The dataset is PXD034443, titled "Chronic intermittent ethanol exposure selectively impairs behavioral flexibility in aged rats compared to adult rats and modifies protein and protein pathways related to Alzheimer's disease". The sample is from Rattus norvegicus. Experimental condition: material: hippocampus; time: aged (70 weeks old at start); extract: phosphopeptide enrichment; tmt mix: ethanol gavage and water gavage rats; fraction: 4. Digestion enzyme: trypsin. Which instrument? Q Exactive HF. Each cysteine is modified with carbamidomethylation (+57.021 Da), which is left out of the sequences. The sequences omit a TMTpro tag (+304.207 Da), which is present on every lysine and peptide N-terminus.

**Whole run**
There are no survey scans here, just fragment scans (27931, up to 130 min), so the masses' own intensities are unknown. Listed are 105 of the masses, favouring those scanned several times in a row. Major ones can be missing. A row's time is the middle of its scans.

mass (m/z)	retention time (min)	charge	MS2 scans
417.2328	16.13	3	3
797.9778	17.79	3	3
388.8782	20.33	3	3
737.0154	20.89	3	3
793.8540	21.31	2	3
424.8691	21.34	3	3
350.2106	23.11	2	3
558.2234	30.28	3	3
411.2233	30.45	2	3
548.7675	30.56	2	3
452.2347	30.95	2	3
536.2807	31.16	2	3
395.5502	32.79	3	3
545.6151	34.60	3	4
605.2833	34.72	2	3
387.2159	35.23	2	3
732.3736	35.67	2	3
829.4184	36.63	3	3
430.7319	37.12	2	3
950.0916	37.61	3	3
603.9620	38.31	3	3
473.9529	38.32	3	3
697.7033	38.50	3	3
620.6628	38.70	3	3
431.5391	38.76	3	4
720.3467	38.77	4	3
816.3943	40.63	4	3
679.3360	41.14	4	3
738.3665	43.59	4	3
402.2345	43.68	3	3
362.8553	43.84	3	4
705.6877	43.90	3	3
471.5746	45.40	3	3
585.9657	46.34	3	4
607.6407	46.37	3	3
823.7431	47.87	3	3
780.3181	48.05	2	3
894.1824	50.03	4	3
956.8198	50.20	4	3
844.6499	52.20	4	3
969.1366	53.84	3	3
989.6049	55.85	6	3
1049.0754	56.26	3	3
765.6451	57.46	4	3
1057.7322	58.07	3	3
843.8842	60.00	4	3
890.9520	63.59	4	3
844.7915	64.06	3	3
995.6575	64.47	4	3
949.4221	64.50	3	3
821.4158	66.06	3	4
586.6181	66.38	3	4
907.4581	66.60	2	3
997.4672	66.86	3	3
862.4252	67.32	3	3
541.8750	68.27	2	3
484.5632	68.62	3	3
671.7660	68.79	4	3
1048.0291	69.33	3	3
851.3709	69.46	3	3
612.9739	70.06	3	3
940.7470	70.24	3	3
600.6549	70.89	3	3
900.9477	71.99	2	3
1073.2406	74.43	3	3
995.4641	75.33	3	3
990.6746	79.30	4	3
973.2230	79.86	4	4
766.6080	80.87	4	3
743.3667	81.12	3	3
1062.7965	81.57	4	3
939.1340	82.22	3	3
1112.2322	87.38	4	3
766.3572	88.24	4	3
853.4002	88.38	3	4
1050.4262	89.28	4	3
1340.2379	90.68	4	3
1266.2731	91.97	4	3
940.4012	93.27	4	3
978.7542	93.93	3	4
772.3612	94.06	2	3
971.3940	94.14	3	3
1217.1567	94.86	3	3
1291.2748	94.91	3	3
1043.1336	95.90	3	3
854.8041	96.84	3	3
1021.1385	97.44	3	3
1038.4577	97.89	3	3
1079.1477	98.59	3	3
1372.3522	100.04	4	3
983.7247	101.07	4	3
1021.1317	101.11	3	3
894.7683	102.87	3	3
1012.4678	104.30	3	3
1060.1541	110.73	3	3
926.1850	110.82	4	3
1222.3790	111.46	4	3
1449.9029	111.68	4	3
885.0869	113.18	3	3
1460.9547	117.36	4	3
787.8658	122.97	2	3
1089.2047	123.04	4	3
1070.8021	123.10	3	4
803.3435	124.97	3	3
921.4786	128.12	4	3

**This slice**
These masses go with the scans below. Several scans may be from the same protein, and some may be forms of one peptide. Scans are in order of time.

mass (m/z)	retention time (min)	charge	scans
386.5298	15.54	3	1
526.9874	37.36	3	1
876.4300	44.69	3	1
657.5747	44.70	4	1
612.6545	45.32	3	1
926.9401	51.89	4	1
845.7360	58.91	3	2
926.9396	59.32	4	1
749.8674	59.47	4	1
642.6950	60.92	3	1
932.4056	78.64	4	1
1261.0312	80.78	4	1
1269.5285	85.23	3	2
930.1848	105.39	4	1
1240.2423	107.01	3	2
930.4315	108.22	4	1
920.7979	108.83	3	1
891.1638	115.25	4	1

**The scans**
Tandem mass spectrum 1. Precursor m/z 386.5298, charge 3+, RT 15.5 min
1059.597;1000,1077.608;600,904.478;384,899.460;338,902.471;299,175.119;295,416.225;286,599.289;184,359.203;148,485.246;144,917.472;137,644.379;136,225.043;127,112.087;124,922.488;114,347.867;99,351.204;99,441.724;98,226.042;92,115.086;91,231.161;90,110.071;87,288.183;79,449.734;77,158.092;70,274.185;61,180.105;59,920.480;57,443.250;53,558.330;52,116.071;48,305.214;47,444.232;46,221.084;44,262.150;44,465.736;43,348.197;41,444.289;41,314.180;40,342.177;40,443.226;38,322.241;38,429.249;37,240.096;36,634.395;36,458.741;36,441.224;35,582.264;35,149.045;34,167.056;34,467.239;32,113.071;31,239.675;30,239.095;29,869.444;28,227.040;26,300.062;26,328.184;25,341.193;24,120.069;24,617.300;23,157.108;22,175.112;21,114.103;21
Ion assignments:
| m/z | ion |
|---|---|
| 175.119 | y1 |
| 262.150 | y2 |
| 359.203 | y3 |
| 180.105 | y3²⁺ |
| 416.225 | y4 |
| 231.161 | b1²⁺ |
| 288.183 | b2²⁺ |
| 157.108 | y1-H2O |
| 158.092 | y1-NH3 |
| 341.193 | y3-H2O |
| 342.177 | y3-NH3 |
| 485.246 | y5-H3PO4 |
| 599.289 | y6-H3PO4 |
| 558.330 | b2-NH3 |
| 644.379 | b3-H3PO4 |
| 351.204 | b4-H3PO4²⁺ |
| 443.250 | b6-H3PO4²⁺ |
| 112.087 | imm(R-NH3) |
| 305.214 | intact tag |
Peptide: RNS[+79.9663]GPSR, confident
Protein: Calcium homeostasis endoplasmic reticulum protein (Cherp, D3ZAX5)

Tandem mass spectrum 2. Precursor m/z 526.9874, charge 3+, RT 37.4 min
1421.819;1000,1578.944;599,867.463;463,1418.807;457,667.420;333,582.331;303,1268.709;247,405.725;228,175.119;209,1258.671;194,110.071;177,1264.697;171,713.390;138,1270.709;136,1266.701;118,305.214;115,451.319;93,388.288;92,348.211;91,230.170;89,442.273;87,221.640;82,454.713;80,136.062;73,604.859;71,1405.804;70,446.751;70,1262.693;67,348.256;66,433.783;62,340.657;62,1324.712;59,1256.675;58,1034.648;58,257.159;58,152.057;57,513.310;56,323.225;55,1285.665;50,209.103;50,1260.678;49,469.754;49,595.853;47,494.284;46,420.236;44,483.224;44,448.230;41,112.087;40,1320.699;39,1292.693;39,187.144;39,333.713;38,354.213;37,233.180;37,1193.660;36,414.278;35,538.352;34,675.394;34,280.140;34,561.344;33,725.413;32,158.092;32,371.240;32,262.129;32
Ion assignments:
| m/z | ion |
|---|---|
| 175.119 | y1 |
| 371.240 | y3 |
| 713.390 | y7 |
| 433.783 | b2²⁺ |
| 1034.648 | b4 |
| 561.344 | b5²⁺ |
| 604.859 | b6²⁺ |
| 158.092 | y1-NH3 |
| 257.159 | y2-NH3 |
| 354.213 | y3-NH3 |
| 595.853 | b6-H2O²⁺ |
| 1578.944 | prec |
| 112.087 | imm(R-NH3) |
| 305.214 | intact tag |
Peptide: EKPASSPVR, fairly confident
Protein: MAP kinase-activating death domain protein (Madd, O08873)

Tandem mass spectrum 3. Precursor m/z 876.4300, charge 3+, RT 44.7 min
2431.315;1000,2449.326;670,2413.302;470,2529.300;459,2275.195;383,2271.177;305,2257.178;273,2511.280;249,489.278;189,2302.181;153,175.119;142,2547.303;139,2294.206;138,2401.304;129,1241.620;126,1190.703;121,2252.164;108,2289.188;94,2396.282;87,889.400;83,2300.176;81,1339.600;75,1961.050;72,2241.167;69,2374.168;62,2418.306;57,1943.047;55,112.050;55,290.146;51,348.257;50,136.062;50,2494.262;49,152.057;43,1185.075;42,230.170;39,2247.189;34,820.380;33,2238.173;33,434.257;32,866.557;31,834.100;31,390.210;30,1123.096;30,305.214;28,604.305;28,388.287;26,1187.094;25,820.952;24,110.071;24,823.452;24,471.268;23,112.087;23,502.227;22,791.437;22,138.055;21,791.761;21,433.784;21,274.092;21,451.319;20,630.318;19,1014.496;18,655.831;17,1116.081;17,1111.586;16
Ion assignments:
| m/z | ion |
|---|---|
| 175.119 | y1 |
| 390.210 | y3 |
| 489.278 | y4 |
| 604.305 | y5 |
| 820.380 | y7 |
| 1339.600 | y11 |
| 434.257 | b1 |
| 866.557 | b2 |
| 433.784 | b2²⁺ |
| 820.952 | b9²⁺ |
| 471.268 | y4-H2O |
| 889.400 | y8-H3PO4 |
| 1241.620 | y11-H3PO4 |
| 1190.703 | b6-H3PO4 |
| 112.087 | imm(R-NH3) |
| 305.214 | intact tag |
Peptide: EKPASS[+79.9663]PVRS[+79.9663]SEDVSQR, leaning or EKPAS[+79.9663]SPVRS[+79.9663]SEDVSQR, doubtful
The doubt is over which residue is modified.
Protein: MAP kinase-activating death domain protein (Madd, O08873)

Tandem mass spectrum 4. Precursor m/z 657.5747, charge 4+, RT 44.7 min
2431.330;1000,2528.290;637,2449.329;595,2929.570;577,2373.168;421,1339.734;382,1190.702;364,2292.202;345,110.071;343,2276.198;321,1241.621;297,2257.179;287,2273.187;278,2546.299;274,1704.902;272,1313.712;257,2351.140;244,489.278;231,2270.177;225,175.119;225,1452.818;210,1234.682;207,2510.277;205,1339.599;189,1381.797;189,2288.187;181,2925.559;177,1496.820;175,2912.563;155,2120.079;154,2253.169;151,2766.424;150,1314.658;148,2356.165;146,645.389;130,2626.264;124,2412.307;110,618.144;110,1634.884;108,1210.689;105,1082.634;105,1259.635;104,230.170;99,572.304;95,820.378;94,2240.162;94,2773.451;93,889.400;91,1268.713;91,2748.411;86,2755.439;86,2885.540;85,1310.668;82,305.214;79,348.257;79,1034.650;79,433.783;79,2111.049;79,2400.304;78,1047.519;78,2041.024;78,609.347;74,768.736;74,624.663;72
Against scan 2, this peptide measures about 1048.33 Da heavier. The peaks in common include that scan's b2²⁺, b4 and y1.
Ion assignments:
| m/z | ion |
|---|---|
| 175.119 | y1 |
| 489.278 | y4 |
| 820.378 | y7 |
| 1339.599 | y11 |
| 433.783 | b2²⁺ |
| 1034.650 | b4 |
| 889.400 | y8-H3PO4 |
| 1241.621 | y11-H3PO4 |
| 1190.702 | b6-H3PO4 |
| 2041.024 | b13-H3PO4 |
| 305.214 | intact tag |
Peptide: EKPASS[+79.9663]PVRS[+79.9663]SEDVSQR, leaning or EKPAS[+79.9663]SPVRS[+79.9663]SEDVSQR, doubtful
The doubt is over which residue is modified.
Protein: MAP kinase-activating death domain protein (Madd, O08873)

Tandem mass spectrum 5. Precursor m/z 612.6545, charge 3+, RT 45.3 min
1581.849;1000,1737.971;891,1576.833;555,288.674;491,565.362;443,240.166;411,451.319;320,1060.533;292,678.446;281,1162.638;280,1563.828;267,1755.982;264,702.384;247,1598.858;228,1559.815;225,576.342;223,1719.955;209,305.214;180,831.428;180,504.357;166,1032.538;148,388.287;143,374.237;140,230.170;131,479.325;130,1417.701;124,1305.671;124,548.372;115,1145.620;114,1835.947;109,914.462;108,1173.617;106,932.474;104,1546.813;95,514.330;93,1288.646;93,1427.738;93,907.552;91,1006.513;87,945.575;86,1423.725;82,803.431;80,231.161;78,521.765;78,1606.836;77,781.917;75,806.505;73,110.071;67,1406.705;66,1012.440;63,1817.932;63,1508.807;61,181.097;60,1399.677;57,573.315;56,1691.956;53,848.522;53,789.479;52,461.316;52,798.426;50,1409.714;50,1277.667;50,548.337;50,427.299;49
Ion assignments:
| m/z | ion |
|---|---|
| 451.319 | y1 |
| 565.362 | y2 |
| 678.446 | y3 |
| 806.505 | y4 |
| 907.552 | y5 |
| 461.316 | b1 |
| 231.161 | b1²⁺ |
| 576.342 | b2 |
| 288.674 | b2²⁺ |
| 789.479 | y4-NH3 |
| 1162.638 | y8-H3PO4 |
| 1277.667 | y9-H3PO4 |
| 702.384 | b4-H3PO4 |
| 831.428 | b5-H3PO4 |
| 932.474 | b6-H3PO4 |
| 1012.440 | b6-H2O |
| 1060.533 | b7-H3PO4 |
| 1173.617 | b8-H3PO4 |
| 1835.947 | prec |
| 305.214 | intact tag |
Peptide: RN[+0.9840]GS[+79.9663]ETQLNK, fairly confident
Protein: MAP kinase-activating death domain protein (Madd, O08873)

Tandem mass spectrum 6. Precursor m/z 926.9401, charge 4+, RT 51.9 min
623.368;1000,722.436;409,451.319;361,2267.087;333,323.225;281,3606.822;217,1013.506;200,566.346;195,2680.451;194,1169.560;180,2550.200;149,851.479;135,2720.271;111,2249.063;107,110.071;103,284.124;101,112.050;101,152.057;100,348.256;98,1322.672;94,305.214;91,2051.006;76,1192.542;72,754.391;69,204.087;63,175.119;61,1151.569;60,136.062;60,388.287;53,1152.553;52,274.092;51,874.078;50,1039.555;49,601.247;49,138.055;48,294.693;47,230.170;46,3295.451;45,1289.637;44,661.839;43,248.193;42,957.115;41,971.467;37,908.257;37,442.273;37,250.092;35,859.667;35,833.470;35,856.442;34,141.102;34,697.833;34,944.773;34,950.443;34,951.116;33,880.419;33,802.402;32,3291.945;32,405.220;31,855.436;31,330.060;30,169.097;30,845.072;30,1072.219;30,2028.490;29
Ion assignments:
| m/z | ion |
|---|---|
| 451.319 | y1 |
| 566.346 | y2 |
| 623.368 | y3 |
| 722.436 | y4 |
| 851.479 | y5 |
| 1039.555 | y7 |
| 1322.672 | y10 |
| 661.839 | y10²⁺ |
| 754.391 | b5 |
| 855.436 | b6 |
| 1013.506 | b8 |
| 833.470 | y5-H2O |
| 1169.560 | b10-H3PO4 |
| 141.102 | int(PA-CO) |
| 169.097 | int(PA) |
| 284.124 | int(PAD) |
| 601.247 | int(PADSTE) |
| 110.071 | imm(H) |
| 305.214 | intact tag |
Peptide: SSSSTTASSS[+79.9663]PSTIVHGAHSEPADSTEVGDK, tentative or SSSSTTASS[+79.9663]SPSTIVHGAHSEPADSTEVGDK, doubtful or SSSSTTASSSPSTIVHGAHS[+79.9663]EPADSTEVGDK, doubtful or SSSSTTASSSPS[+79.9663]TIVHGAHSEPADSTEVGDK, doubtful
The doubt is over which residue is modified.
Protein: MAP kinase-activating death domain protein (Madd, O08873)

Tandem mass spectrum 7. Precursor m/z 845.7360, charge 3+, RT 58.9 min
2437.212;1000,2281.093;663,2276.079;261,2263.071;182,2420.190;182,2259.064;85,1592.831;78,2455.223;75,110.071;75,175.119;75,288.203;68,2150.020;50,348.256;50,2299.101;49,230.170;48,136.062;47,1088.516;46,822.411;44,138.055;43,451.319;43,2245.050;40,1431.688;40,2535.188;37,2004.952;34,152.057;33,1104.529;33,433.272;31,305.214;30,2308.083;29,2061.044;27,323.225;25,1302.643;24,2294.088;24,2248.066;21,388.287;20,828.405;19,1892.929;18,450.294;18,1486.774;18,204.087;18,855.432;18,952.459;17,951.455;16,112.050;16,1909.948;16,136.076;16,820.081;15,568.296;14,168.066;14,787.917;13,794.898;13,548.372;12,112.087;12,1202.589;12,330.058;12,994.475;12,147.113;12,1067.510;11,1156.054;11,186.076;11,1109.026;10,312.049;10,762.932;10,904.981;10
Ion assignments:
| m/z | ion |
|---|---|
| 175.119 | y1 |
| 288.203 | y2 |
| 822.411 | y6 |
| 951.455 | y7 |
| 1088.516 | y8 |
| 1302.643 | y10 |
| 1431.688 | y11 |
| 433.272 | b1 |
| 1104.529 | b6 |
| 2004.952 | y16-H3PO4 |
| 568.296 | b7-H3PO4²⁺ |
| 1486.774 | b10-H3PO4 |
| 1892.929 | b13-H3PO4 |
| 2150.020 | b15-H3PO4 |
| 2535.188 | prec |
| 110.071 | imm(H) |
| 112.087 | imm(R-NH3) |
| 136.076 | imm(Y) |
| 305.214 | intact tag |
| 952.459 | y7 M+1 |
Peptide: QS[+79.9663]FNSRETLHEYNQELR, leaning or QSFNS[+79.9663]RETLHEYNQELR, doubtful
The doubt is over which residue is modified.
Protein: Teneurin transmembrane protein 1 (Tenm1, A0ABK0LR19)

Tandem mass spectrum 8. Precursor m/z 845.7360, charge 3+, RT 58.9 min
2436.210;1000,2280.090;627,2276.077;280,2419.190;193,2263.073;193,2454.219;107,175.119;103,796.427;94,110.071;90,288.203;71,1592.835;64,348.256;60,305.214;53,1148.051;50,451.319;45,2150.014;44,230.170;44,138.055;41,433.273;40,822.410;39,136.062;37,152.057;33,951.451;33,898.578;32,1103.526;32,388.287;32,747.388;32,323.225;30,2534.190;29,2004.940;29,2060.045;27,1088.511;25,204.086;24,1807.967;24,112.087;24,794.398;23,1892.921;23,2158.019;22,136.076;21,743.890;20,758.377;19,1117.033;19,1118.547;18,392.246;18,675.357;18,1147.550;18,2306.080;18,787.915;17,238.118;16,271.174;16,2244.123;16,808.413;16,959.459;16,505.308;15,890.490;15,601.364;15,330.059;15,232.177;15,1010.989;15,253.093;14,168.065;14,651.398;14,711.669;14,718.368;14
Ion assignments:
| m/z | ion |
|---|---|
| 175.119 | y1 |
| 288.203 | y2 |
| 822.410 | y6 |
| 951.451 | y7 |
| 1088.511 | y8 |
| 794.398 | y12²⁺ |
| 433.273 | b1 |
| 271.174 | y2-NH3 |
| 959.459 | y15-H3PO4²⁺ |
| 2004.940 | y16-H3PO4 |
| 675.357 | b9-H3PO4²⁺ |
| 743.890 | b10-H3PO4²⁺ |
| 808.413 | b11-H3PO4²⁺ |
| 1892.921 | b13-H3PO4 |
| 1010.989 | b14-H3PO4²⁺ |
| 2150.014 | b15-H3PO4 |
| 110.071 | imm(H) |
| 112.087 | imm(R-NH3) |
| 136.076 | imm(Y) |
| 305.214 | intact tag |
Peptide: QSFNS[+79.9663]RETLHEYNQELR, leaning or QS[+79.9663]FNSRETLHEYNQELR, doubtful
The doubt is over which residue is modified.
Protein: Teneurin transmembrane protein 1 (Tenm1, A0ABK0LR19)

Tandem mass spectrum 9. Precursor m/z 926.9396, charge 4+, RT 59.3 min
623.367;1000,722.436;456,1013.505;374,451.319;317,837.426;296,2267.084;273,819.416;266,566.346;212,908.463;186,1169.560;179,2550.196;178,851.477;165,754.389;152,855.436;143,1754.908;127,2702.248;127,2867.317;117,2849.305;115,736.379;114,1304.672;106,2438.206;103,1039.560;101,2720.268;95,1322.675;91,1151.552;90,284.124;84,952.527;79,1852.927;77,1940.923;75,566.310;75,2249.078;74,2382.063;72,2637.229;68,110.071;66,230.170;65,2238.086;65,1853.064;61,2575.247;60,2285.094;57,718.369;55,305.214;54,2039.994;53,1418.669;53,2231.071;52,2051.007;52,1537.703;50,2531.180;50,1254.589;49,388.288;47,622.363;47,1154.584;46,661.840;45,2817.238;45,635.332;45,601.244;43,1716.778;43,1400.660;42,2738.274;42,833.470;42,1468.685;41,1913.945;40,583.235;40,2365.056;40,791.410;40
Ion assignments:
| m/z | ion |
|---|---|
| 451.319 | y1 |
| 566.346 | y2 |
| 623.367 | y3 |
| 722.436 | y4 |
| 851.477 | y5 |
| 952.527 | y6 |
| 1039.560 | y7 |
| 1154.584 | y8 |
| 1322.675 | y10 |
| 661.840 | y10²⁺ |
| 1940.923 | y16 |
| 2039.994 | y17 |
| 718.369 | y18³⁺ |
| 2438.206 | y21 |
| 566.310 | b3 |
| 754.389 | b5 |
| 855.436 | b6 |
| 1013.505 | b8 |
| 833.470 | y5-H2O |
| 1304.672 | y10-H2O |
| 635.332 | b4-H2O |
| 736.379 | b5-H2O |
| 837.426 | b6-H2O |
| 908.463 | b7-H2O |
| 1169.560 | b10-H3PO4 |
| 2285.094 | b21-H3PO4 |
| 2365.056 | b21-H2O |
| 284.124 | int(PAD) |
| 601.244 | int(PADSTE) |
| 110.071 | imm(H) |
| 305.214 | intact tag |
Peptide: SSSSTTASSS[+79.9663]PSTIVHGAHSEPADSTEVGDK, leaning or SSSSTTASS[+79.9663]SPSTIVHGAHSEPADSTEVGDK, doubtful or SSSSTTASSSPS[+79.9663]TIVHGAHSEPADSTEVGDK, doubtful
The doubt is over which residue is modified.
Protein: MAP kinase-activating death domain protein (Madd, O08873)

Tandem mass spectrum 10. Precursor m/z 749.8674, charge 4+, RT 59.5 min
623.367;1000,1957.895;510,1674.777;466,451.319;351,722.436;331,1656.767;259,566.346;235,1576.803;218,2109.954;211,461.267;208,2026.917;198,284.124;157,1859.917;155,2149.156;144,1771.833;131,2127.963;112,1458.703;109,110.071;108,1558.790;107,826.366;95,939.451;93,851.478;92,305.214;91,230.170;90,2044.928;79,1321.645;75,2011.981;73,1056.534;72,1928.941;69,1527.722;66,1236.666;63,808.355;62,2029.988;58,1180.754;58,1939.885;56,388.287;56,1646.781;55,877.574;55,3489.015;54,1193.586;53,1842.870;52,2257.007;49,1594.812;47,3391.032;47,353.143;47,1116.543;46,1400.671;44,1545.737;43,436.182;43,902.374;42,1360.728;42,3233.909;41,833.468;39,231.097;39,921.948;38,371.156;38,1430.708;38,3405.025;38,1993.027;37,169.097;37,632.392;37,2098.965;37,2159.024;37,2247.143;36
Ion assignments:
| m/z | ion |
|---|---|
| 451.319 | y1 |
| 566.346 | y2 |
| 623.367 | y3 |
| 722.436 | y4 |
| 851.478 | y5 |
| 1056.534 | b7 |
| 1193.586 | b8 |
| 1321.645 | b10 |
| 1458.703 | b11 |
| 1545.737 | b12 |
| 1674.777 | b13 |
| 1771.833 | b14 |
| 1842.870 | b15 |
| 1957.895 | b16 |
| 2044.928 | b17 |
| 833.468 | y5-H2O |
| 461.267 | b2-H3PO4 |
| 826.366 | b5-H2O |
| 939.451 | b6-H2O |
| 1360.728 | b11-H3PO4 |
| 1527.722 | b12-H2O |
| 1576.803 | b13-H3PO4 |
| 1656.767 | b13-H2O |
| 1859.917 | b16-H3PO4 |
| 1939.885 | b16-H2O |
| 2026.917 | b17-H2O |
| 2127.963 | b18-H2O |
| 2257.007 | b19-H2O |
| 1430.708 | a11 |
| 1646.781 | a13 |
| 169.097 | int(PA) |
| 231.097 | int(TE) |
| 284.124 | int(PAD) |
| 371.156 | int(PADS) |
| 110.071 | imm(H) |
| 305.214 | intact tag |
Peptide: SS[+79.9663]PSTIVHGAHSEPADSTEVGDK, fairly confident or SSPS[+79.9663]TIVHGAHSEPADSTEVGDK, doubtful
The doubt is over which residue is modified.
Protein: MAP kinase-activating death domain protein (Madd, O08873)

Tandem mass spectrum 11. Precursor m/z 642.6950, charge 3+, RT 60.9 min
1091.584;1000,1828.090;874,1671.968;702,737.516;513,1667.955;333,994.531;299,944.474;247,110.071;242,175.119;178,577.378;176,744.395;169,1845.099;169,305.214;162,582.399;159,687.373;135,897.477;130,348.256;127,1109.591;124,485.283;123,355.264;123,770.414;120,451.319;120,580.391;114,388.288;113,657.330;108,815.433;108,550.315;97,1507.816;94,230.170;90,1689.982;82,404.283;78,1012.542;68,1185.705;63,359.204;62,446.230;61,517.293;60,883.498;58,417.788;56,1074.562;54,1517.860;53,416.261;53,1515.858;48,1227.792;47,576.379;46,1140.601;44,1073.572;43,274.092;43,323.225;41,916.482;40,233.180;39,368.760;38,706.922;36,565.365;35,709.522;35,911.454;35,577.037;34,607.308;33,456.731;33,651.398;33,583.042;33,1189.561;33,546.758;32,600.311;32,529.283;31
Ion assignments:
| m/z | ion |
|---|---|
| 175.119 | y1 |
| 416.261 | y3 |
| 546.758 | y9²⁺ |
| 1189.561 | y10 |
| 737.516 | b1 |
| 417.788 | b2²⁺ |
| 565.365 | b5²⁺ |
| 485.283 | y4-H3PO4 |
| 600.311 | y5-H3PO4 |
| 897.477 | y8-H3PO4 |
| 994.531 | y9-H3PO4 |
| 1091.584 | y10-H3PO4 |
| 706.922 | b8-H3PO4²⁺ |
| 709.522 | a1 |
| 607.308 | int(PPPTVD) |
| 305.214 | intact tag |
Peptide: KPPPTVDS[+79.9663]LQR, confident
Protein: Teneurin transmembrane protein 1 (Tenm1, A0ABK0LR19)

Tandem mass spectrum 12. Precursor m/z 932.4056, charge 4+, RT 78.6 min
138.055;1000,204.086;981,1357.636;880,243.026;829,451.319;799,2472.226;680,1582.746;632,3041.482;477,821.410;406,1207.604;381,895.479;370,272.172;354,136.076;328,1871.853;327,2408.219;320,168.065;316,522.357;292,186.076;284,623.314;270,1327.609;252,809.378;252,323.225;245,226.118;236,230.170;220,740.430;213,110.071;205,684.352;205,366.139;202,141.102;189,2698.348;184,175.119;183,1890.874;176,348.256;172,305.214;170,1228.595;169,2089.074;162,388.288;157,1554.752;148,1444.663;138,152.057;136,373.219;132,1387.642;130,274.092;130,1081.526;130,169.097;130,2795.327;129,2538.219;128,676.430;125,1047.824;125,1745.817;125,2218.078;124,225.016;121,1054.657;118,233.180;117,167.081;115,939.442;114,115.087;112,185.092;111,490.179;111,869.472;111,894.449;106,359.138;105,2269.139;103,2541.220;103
Ion assignments:
| m/z | ion |
|---|---|
| 175.119 | y1 |
| 272.172 | y2 |
| 373.219 | y3 |
| 623.314 | y5 |
| 809.378 | y7 |
| 684.352 | b3 |
| 821.410 | b4 |
| 1081.526 | b6 |
| 1228.595 | b7 |
| 1357.636 | b8 |
| 1582.746 | b10 |
| 1745.817 | b11 |
| 1871.853 | b13-H2O |
| 1554.752 | a10 |
| 110.071 | imm(H) |
| 136.076 | imm(Y) |
| 305.214 | intact tag |
Peptide: TYDHPYFEPQYGSPAEEDDDEQGESYTPR, fairly confident
Protein: MAP kinase-activating death domain protein (Madd, O08873)

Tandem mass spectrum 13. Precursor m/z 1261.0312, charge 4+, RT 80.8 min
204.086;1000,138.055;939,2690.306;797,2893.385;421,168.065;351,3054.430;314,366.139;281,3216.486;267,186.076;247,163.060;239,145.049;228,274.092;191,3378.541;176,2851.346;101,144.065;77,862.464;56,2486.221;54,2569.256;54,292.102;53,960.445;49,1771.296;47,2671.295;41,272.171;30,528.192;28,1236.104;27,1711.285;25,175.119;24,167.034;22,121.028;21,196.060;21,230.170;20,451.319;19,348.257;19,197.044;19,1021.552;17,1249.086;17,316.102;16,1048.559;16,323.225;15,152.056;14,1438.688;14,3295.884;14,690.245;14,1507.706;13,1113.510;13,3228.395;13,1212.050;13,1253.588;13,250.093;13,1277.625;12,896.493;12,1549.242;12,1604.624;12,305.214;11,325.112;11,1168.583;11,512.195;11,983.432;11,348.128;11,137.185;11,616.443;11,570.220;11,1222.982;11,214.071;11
Ion assignments: none
Peptide: unidentified

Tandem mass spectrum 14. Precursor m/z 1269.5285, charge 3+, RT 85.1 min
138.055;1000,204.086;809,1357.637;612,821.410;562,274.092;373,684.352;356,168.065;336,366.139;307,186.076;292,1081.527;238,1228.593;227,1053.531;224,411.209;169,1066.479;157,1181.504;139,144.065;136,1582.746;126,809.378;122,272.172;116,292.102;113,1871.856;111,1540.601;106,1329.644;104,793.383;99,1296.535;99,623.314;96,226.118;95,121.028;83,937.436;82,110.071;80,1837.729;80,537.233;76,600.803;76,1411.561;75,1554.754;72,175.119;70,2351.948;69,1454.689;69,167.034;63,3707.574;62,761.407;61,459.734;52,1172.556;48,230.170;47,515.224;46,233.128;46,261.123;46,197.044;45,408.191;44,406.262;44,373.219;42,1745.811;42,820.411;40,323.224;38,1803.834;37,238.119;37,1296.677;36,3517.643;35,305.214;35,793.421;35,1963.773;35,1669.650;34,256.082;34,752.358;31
Relative to scan 12, this peptide measures about 79.97 Da heavier. Recurring here: scan 12's b8, b10, b11, y1, y2, y3, y5 and y7.
Ion assignments:
| m/z | ion |
|---|---|
| 175.119 | y1 |
| 272.172 | y2 |
| 373.219 | y3 |
| 623.314 | y5 |
| 752.358 | y6 |
| 809.378 | y7 |
| 937.436 | y8 |
| 1066.479 | y9 |
| 1181.504 | y10 |
| 1296.535 | y11 |
| 1411.561 | y12 |
| 1540.601 | y13 |
| 1669.650 | y14 |
| 1837.729 | y16 |
| 406.262 | b1 |
| 684.352 | b3 |
| 821.410 | b4 |
| 411.209 | b4²⁺ |
| 459.734 | b5²⁺ |
| 1081.527 | b6 |
| 1228.593 | b7 |
| 1357.637 | b8 |
| 1454.689 | b9 |
| 1582.746 | b10 |
| 1745.811 | b11 |
| 1963.773 | y18-H3PO4 |
| 2351.948 | y21-H3PO4 |
| 1871.856 | b13-H3PO4 |
| 1053.531 | a6 |
| 1329.644 | a8 |
| 1554.754 | a10 |
| 226.118 | int(PQ) |
| 233.128 | int(PY-CO) |
| 261.123 | int(PY) |
| 408.191 | int(PYF) |
| 537.233 | int(PYFE) |
| 110.071 | imm(H) |
| 305.214 | intact tag |
Peptide: TYDHPYFEPQYGS[+79.9663]PAEEDDDEQGESYTPR, confident
Protein: MAP kinase-activating death domain protein (Madd, O08873)

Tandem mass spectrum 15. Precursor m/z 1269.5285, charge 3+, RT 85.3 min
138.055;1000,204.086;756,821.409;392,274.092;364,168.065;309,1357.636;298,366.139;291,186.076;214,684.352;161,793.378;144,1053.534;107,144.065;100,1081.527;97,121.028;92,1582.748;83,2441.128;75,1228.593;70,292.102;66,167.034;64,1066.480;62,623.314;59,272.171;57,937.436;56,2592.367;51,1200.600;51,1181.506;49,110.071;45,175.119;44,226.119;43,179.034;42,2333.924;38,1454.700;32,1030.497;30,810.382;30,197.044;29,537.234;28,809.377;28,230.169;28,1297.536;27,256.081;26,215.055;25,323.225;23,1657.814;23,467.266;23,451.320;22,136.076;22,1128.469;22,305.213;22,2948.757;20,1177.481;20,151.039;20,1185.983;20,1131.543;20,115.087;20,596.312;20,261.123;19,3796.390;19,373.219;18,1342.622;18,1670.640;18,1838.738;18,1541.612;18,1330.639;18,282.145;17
Same precursor as scan 14 and at about the same time. Recurring here: scan 14's y1, y2, y3, y5, y7, y8, y9 and y10.
Ion assignments:
| m/z | ion |
|---|---|
| 175.119 | y1 |
| 272.171 | y2 |
| 373.219 | y3 |
| 623.314 | y5 |
| 809.377 | y7 |
| 937.436 | y8 |
| 1066.480 | y9 |
| 1181.506 | y10 |
| 684.352 | b3 |
| 821.409 | b4 |
| 1081.527 | b6 |
| 1228.593 | b7 |
| 1357.636 | b8 |
| 1454.700 | b9 |
| 1582.748 | b10 |
| 1053.534 | a6 |
| 1200.600 | a7 |
| 537.234 | int(PYFE) |
| 110.071 | imm(H) |
| 136.076 | imm(Y) |
| 305.213 | intact tag |
Peptide: TYDHPYFEPQYGS[+79.9663]PAEEDDDEQGESYTPR, fairly confident or TYDHPYFEPQY[+79.9663]GSPAEEDDDEQGESYTPR, doubtful
The doubt is over which residue is modified.
Protein: MAP kinase-activating death domain protein (Madd, O08873)

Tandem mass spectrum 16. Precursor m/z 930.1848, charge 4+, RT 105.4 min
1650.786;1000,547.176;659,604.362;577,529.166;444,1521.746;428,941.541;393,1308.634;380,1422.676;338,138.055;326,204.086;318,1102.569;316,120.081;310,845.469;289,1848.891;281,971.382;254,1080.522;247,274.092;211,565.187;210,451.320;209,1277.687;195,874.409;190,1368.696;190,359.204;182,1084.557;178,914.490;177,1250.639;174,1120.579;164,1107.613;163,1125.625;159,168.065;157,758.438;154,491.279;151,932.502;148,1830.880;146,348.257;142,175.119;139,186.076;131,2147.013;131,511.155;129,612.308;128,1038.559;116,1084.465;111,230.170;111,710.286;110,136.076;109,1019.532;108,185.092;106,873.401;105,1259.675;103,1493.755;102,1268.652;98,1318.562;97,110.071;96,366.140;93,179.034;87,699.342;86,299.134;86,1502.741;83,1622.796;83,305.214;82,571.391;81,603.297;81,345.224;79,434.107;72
Ion assignments:
| m/z | ion |
|---|---|
| 175.119 | y1 |
| 345.224 | y3 |
| 571.391 | y5 |
| 941.541 | y9 |
| 603.297 | y11²⁺ |
| 1080.522 | b7 |
| 1107.613 | y11-H3PO4 |
| 1502.741 | b12-H2O |
| 1830.880 | b15-NH3 |
| 305.214 | intact tag |
Peptide: RDTSSNDINGGVEPTPSNVST[+79.9663]PS[+79.9663]PSADLLGLR, doubtful or RDTSSNDINGGVEPTPSNVS[+79.9663]T[+79.9663]PSPSADLLGLR, doubtful or RDTSSNDINGGVEPTPSNVS[+79.9663]TPS[+79.9663]PSADLLGLR, doubtful or RDTSSNDINGGVEPT[+79.9663]PSNVSTPS[+79.9663]PSADLLGLR, doubtful
The doubt is over which residue is modified.
Protein: AP-2 complex subunit alpha (Ap2a1, A6JAU3), if the peptide is right

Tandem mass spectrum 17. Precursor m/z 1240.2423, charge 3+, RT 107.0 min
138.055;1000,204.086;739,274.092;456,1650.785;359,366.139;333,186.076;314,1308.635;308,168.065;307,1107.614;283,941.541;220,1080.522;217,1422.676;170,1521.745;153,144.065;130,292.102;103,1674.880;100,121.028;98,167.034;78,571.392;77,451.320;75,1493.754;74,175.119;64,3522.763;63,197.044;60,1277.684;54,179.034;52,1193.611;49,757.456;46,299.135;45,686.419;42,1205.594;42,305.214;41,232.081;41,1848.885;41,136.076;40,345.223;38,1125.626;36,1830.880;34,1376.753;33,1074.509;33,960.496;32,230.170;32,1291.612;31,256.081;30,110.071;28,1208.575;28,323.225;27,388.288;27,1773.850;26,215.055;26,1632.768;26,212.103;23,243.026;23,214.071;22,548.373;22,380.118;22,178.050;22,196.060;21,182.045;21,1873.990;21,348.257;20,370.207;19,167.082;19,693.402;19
Ion assignments:
| m/z | ion |
|---|---|
| 175.119 | y1 |
| 345.223 | y3 |
| 571.392 | y5 |
| 686.419 | y6 |
| 757.456 | y7 |
| 941.541 | y9 |
| 1205.594 | y11 |
| 1080.522 | b7 |
| 1193.611 | b8 |
| 1107.614 | y11-H3PO4 |
| 1632.768 | b13-NH3 |
| 1830.880 | b15-NH3 |
| 305.214 | intact tag |
Peptide: RDTSSNDINGGVEPTPSNVST[+79.9663]PS[+79.9663]PSADLLGLR picked at isotope +1, tentative or RDTSSNDINGGVEPTPS[+79.9663]NVSTPS[+79.9663]PSADLLGLR picked at isotope +1, doubtful or RDTSSNDINGGVEPTPSNVS[+79.9663]TPS[+79.9663]PSADLLGLR picked at isotope +1, doubtful or RDTSSNDINGGVEPT[+79.9663]PSNVSTPS[+79.9663]PSADLLGLR picked at isotope +1, doubtful
The doubt is over which residue is modified.
Protein: AP-2 complex subunit alpha (Ap2a1, A6JAU3)

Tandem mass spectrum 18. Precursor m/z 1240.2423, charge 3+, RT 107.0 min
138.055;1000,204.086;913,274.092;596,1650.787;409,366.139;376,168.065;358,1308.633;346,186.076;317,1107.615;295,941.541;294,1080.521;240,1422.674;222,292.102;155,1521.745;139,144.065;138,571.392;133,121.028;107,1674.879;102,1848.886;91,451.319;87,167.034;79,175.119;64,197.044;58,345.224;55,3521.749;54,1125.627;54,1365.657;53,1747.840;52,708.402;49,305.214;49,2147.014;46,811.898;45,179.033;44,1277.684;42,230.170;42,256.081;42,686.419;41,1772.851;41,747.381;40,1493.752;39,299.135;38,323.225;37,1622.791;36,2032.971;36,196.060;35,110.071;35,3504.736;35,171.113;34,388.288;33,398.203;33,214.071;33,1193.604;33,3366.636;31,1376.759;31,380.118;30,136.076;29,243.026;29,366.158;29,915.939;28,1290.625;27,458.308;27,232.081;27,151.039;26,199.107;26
Ion assignments:
| m/z | ion |
|---|---|
| 175.119 | y1 |
| 345.224 | y3 |
| 458.308 | y4 |
| 571.392 | y5 |
| 686.419 | y6 |
| 941.541 | y9 |
| 1125.627 | y11 |
| 1080.521 | b7 |
| 1193.604 | b8 |
| 1308.633 | b9 |
| 1365.657 | b10 |
| 1422.674 | b11 |
| 1521.745 | b12 |
| 1650.787 | b13 |
| 1747.840 | b14 |
| 1107.615 | y11-H2O |
| 1772.851 | y17-H2O |
| 1290.625 | b9-H2O |
| 915.939 | b15-H3PO4²⁺ |
| 1493.752 | a12 |
| 1622.791 | a13 |
| 305.214 | intact tag |
Peptide: RDTSSNDIN[+0.9840]GGVEPT[+79.9663]PS[+79.9663]NVSTPSPSADLLGLR, fairly confident
Protein: AP-2 complex subunit alpha (Ap2a1, A6JAU3)

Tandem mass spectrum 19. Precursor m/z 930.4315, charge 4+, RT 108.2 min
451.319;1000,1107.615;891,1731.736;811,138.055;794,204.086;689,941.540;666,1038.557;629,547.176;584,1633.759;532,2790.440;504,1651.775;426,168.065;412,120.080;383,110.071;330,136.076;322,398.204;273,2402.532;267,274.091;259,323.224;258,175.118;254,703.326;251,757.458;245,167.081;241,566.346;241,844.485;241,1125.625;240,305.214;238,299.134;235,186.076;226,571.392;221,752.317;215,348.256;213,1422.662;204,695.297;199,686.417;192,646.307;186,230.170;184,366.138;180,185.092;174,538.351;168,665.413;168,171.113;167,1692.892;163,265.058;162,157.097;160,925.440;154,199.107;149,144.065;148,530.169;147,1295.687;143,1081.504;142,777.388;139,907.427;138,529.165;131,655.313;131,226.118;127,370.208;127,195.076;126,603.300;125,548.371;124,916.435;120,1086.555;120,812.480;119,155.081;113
Ion assignments:
| m/z | ion |
|---|---|
| 175.118 | y1 |
| 571.392 | y5 |
| 686.417 | y6 |
| 757.458 | y7 |
| 844.485 | y8 |
| 941.540 | y9 |
| 603.300 | y11²⁺ |
| 1107.615 | y11-H3PO4 |
| 1295.687 | y13-H3PO4 |
| 1692.892 | y17-H3PO4 |
| 305.214 | intact tag |
Peptide: RDTSSNDINGGVEPT[+79.9663]PSNVSTPS[+79.9663]PSADLLGLR picked at isotope +1, doubtful or RDTSS[+79.9663]NDINGGVEPTPSNVSTPS[+79.9663]PSADLLGLR picked at isotope +1, doubtful or RDTS[+79.9663]SNDINGGVEPTPSNVSTPS[+79.9663]PSADLLGLR picked at isotope +1, doubtful or RDT[+79.9663]SSNDINGGVEPTPSNVSTPS[+79.9663]PSADLLGLR picked at isotope +1, doubtful
The doubt is over which residue is modified.
Protein: AP-2 complex subunit alpha (Ap2a1, A6JAU3), if the peptide is right

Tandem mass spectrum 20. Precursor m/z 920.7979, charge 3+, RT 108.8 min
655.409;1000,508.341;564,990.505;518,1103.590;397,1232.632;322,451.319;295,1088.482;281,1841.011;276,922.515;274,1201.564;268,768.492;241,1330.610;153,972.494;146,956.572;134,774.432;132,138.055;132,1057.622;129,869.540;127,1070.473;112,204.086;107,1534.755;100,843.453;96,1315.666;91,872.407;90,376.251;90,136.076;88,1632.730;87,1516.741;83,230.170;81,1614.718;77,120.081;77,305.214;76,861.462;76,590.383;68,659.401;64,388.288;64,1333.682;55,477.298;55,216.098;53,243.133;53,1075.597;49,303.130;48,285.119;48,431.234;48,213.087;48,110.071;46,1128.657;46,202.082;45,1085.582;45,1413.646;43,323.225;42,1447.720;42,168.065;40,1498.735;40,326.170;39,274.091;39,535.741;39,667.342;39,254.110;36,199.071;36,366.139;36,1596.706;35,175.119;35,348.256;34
Ion assignments:
| m/z | ion |
|---|---|
| 451.319 | y1 |
| 508.341 | y2 |
| 655.409 | y3 |
| 768.492 | y4 |
| 869.540 | y5 |
| 956.572 | y6 |
| 1057.622 | y7 |
| 1128.657 | y8 |
| 376.251 | b1 |
| 477.298 | b2 |
| 590.383 | b3 |
| 872.407 | b5 |
| 1088.482 | b7 |
| 1201.564 | b8 |
| 1330.610 | b9 |
| 1632.730 | b12 |
| 659.401 | b4-H3PO4 |
| 774.432 | b5-H3PO4 |
| 861.462 | b6-H3PO4 |
| 990.505 | b7-H3PO4 |
| 1070.473 | b7-H2O |
| 1103.590 | b8-H3PO4 |
| 1232.632 | b9-H3PO4 |
| 1333.682 | b10-H3PO4 |
| 1413.646 | b10-H2O |
| 1447.720 | b11-H3PO4 |
| 1534.755 | b12-H3PO4 |
| 1614.718 | b12-H2O |
| 348.256 | a1 |
| 202.082 | int(NS) |
| 216.098 | int(TN) |
| 243.133 | int(EI) |
| 285.119 | int(TNS-H2O) |
| 303.130 | int(TNS) |
| 120.081 | imm(F) |
| 305.214 | intact tag |
Peptide: ATLS[+79.9663]DSEIETNSATSTIFGK, confident
Protein: MAP kinase-activating death domain protein (Madd, O08873)

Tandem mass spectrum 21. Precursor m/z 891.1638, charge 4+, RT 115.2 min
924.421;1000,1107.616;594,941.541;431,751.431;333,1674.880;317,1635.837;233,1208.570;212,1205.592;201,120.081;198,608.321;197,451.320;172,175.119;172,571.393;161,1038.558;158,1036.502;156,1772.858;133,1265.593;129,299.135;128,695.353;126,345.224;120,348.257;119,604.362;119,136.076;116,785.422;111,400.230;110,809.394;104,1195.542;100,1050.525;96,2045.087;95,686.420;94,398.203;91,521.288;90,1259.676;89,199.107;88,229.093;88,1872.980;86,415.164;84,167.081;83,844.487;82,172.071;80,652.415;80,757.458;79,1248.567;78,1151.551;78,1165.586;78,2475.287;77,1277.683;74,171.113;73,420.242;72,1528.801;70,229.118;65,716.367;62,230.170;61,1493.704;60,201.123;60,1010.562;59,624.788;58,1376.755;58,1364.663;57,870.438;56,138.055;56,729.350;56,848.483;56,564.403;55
Ion assignments:
| m/z | ion |
|---|---|
| 175.119 | y1 |
| 345.224 | y3 |
| 571.393 | y5 |
| 686.420 | y6 |
| 757.458 | y7 |
| 844.487 | y8 |
| 941.541 | y9 |
| 1205.592 | y11 |
| 420.242 | b1 |
| 521.288 | b2 |
| 608.321 | b3 |
| 695.353 | b4 |
| 809.394 | b5 |
| 924.421 | b6 |
| 1151.551 | b8 |
| 1208.570 | b9 |
| 1265.593 | b10 |
| 1364.663 | b11 |
| 1493.704 | b12 |
| 1010.562 | y10-H3PO4 |
| 1107.616 | y11-H3PO4 |
| 1772.858 | y17-H3PO4 |
| 1248.567 | b10-NH3 |
| 171.113 | int(LG) |
| 172.071 | int(NG) |
| 199.107 | int(PT) |
| 201.123 | int(DI-CO) |
| 229.093 | int(NGG) |
| 229.118 | int(DI) |
| 299.135 | int(PSN) |
| 398.203 | int(PSNV) |
Peptide: DTSSNDINGGVEPTPSNVST[+79.9663]PS[+79.9663]PSADLLGLR, tentative or DTSSNDINGGVEPTPSNVS[+79.9663]TPS[+79.9663]PSADLLGLR, doubtful or DTSSNDINGGVEPTPS[+79.9663]NVSTPS[+79.9663]PSADLLGLR, doubtful or DTSSNDINGGVEPT[+79.9663]PSNVSTPS[+79.9663]PSADLLGLR, doubtful
The doubt is over which residue is modified.
Protein: AP-2 complex subunit alpha (Ap2a1, A6JAU3)

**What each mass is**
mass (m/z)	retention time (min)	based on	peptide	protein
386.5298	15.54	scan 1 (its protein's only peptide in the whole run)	RNS[+79.9663]GPSR	Cherp (rests on one peptide)
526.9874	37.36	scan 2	EKPASSPVR	Madd
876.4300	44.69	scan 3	EKPASS[+79.9663]PVRS[+79.9663]SEDVSQR (site uncertain)	Madd
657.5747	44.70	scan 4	EKPASS[+79.9663]PVRS[+79.9663]SEDVSQR (site uncertain)	Madd
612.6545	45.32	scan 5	RN[+0.9840]GS[+79.9663]ETQLNK	Madd
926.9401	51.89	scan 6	SSSSTTASSS[+79.9663]PSTIVHGAHSEPADSTEVGDK (site uncertain)	Madd
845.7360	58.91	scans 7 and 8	QSFNS[+79.9663]RETLHEYNQELR (site uncertain)	Tenm1
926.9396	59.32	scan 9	SSSSTTASSS[+79.9663]PSTIVHGAHSEPADSTEVGDK (site uncertain)	Madd
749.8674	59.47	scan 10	SS[+79.9663]PSTIVHGAHSEPADSTEVGDK (site uncertain)	Madd
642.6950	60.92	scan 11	KPPPTVDS[+79.9663]LQR	Tenm1
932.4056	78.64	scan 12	TYDHPYFEPQYGSPAEEDDDEQGESYTPR	Madd
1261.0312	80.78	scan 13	unlabelled	-
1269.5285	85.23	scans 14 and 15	TYDHPYFEPQYGS[+79.9663]PAEEDDDEQGESYTPR	Madd
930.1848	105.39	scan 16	RDTSSNDINGGVEPTPSNVST[+79.9663]PS[+79.9663]PSADLLGLR (only a guess)	Ap2a1, if the peptide is right
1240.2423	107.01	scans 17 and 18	RDTSSNDIN[+0.9840]GGVEPT[+79.9663]PS[+79.9663]NVSTPSPSADLLGLR	Ap2a1
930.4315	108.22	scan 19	RDTSSNDINGGVEPT[+79.9663]PSNVSTPS[+79.9663]PSADLLGLR picked at isotope +1 (only a guess)	Ap2a1, if the peptide is right
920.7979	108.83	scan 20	ATLS[+79.9663]DSEIETNSATSTIFGK	Madd
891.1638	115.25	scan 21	DTSSNDINGGVEPTPSNVST[+79.9663]PS[+79.9663]PSADLLGLR (site uncertain)	Ap2a1

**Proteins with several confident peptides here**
- Scans 2, 3, 4, 5, 6, 9, 10, 12, 14, 15 and 20: 7 peptides of MAP kinase-activating death domain protein (Madd, O08873). These scans cover residues 699-729, 766-794, 1193-1212, 1220-1236 and 1455-1464 of its 1602 residues.
- Scans 7, 8 and 11: 2 peptides of Teneurin transmembrane protein 1 (Tenm1, A0ABK0LR19). These scans cover residues 38-54 and 208-218 of its 2761 residues.
- Scans 17, 18 and 21: 2 peptides of AP-2 complex subunit alpha (Ap2a1, A6JAU3). These scans cover residues 633-664 of its 977 residues. Scans 16 and 19 may belong here too.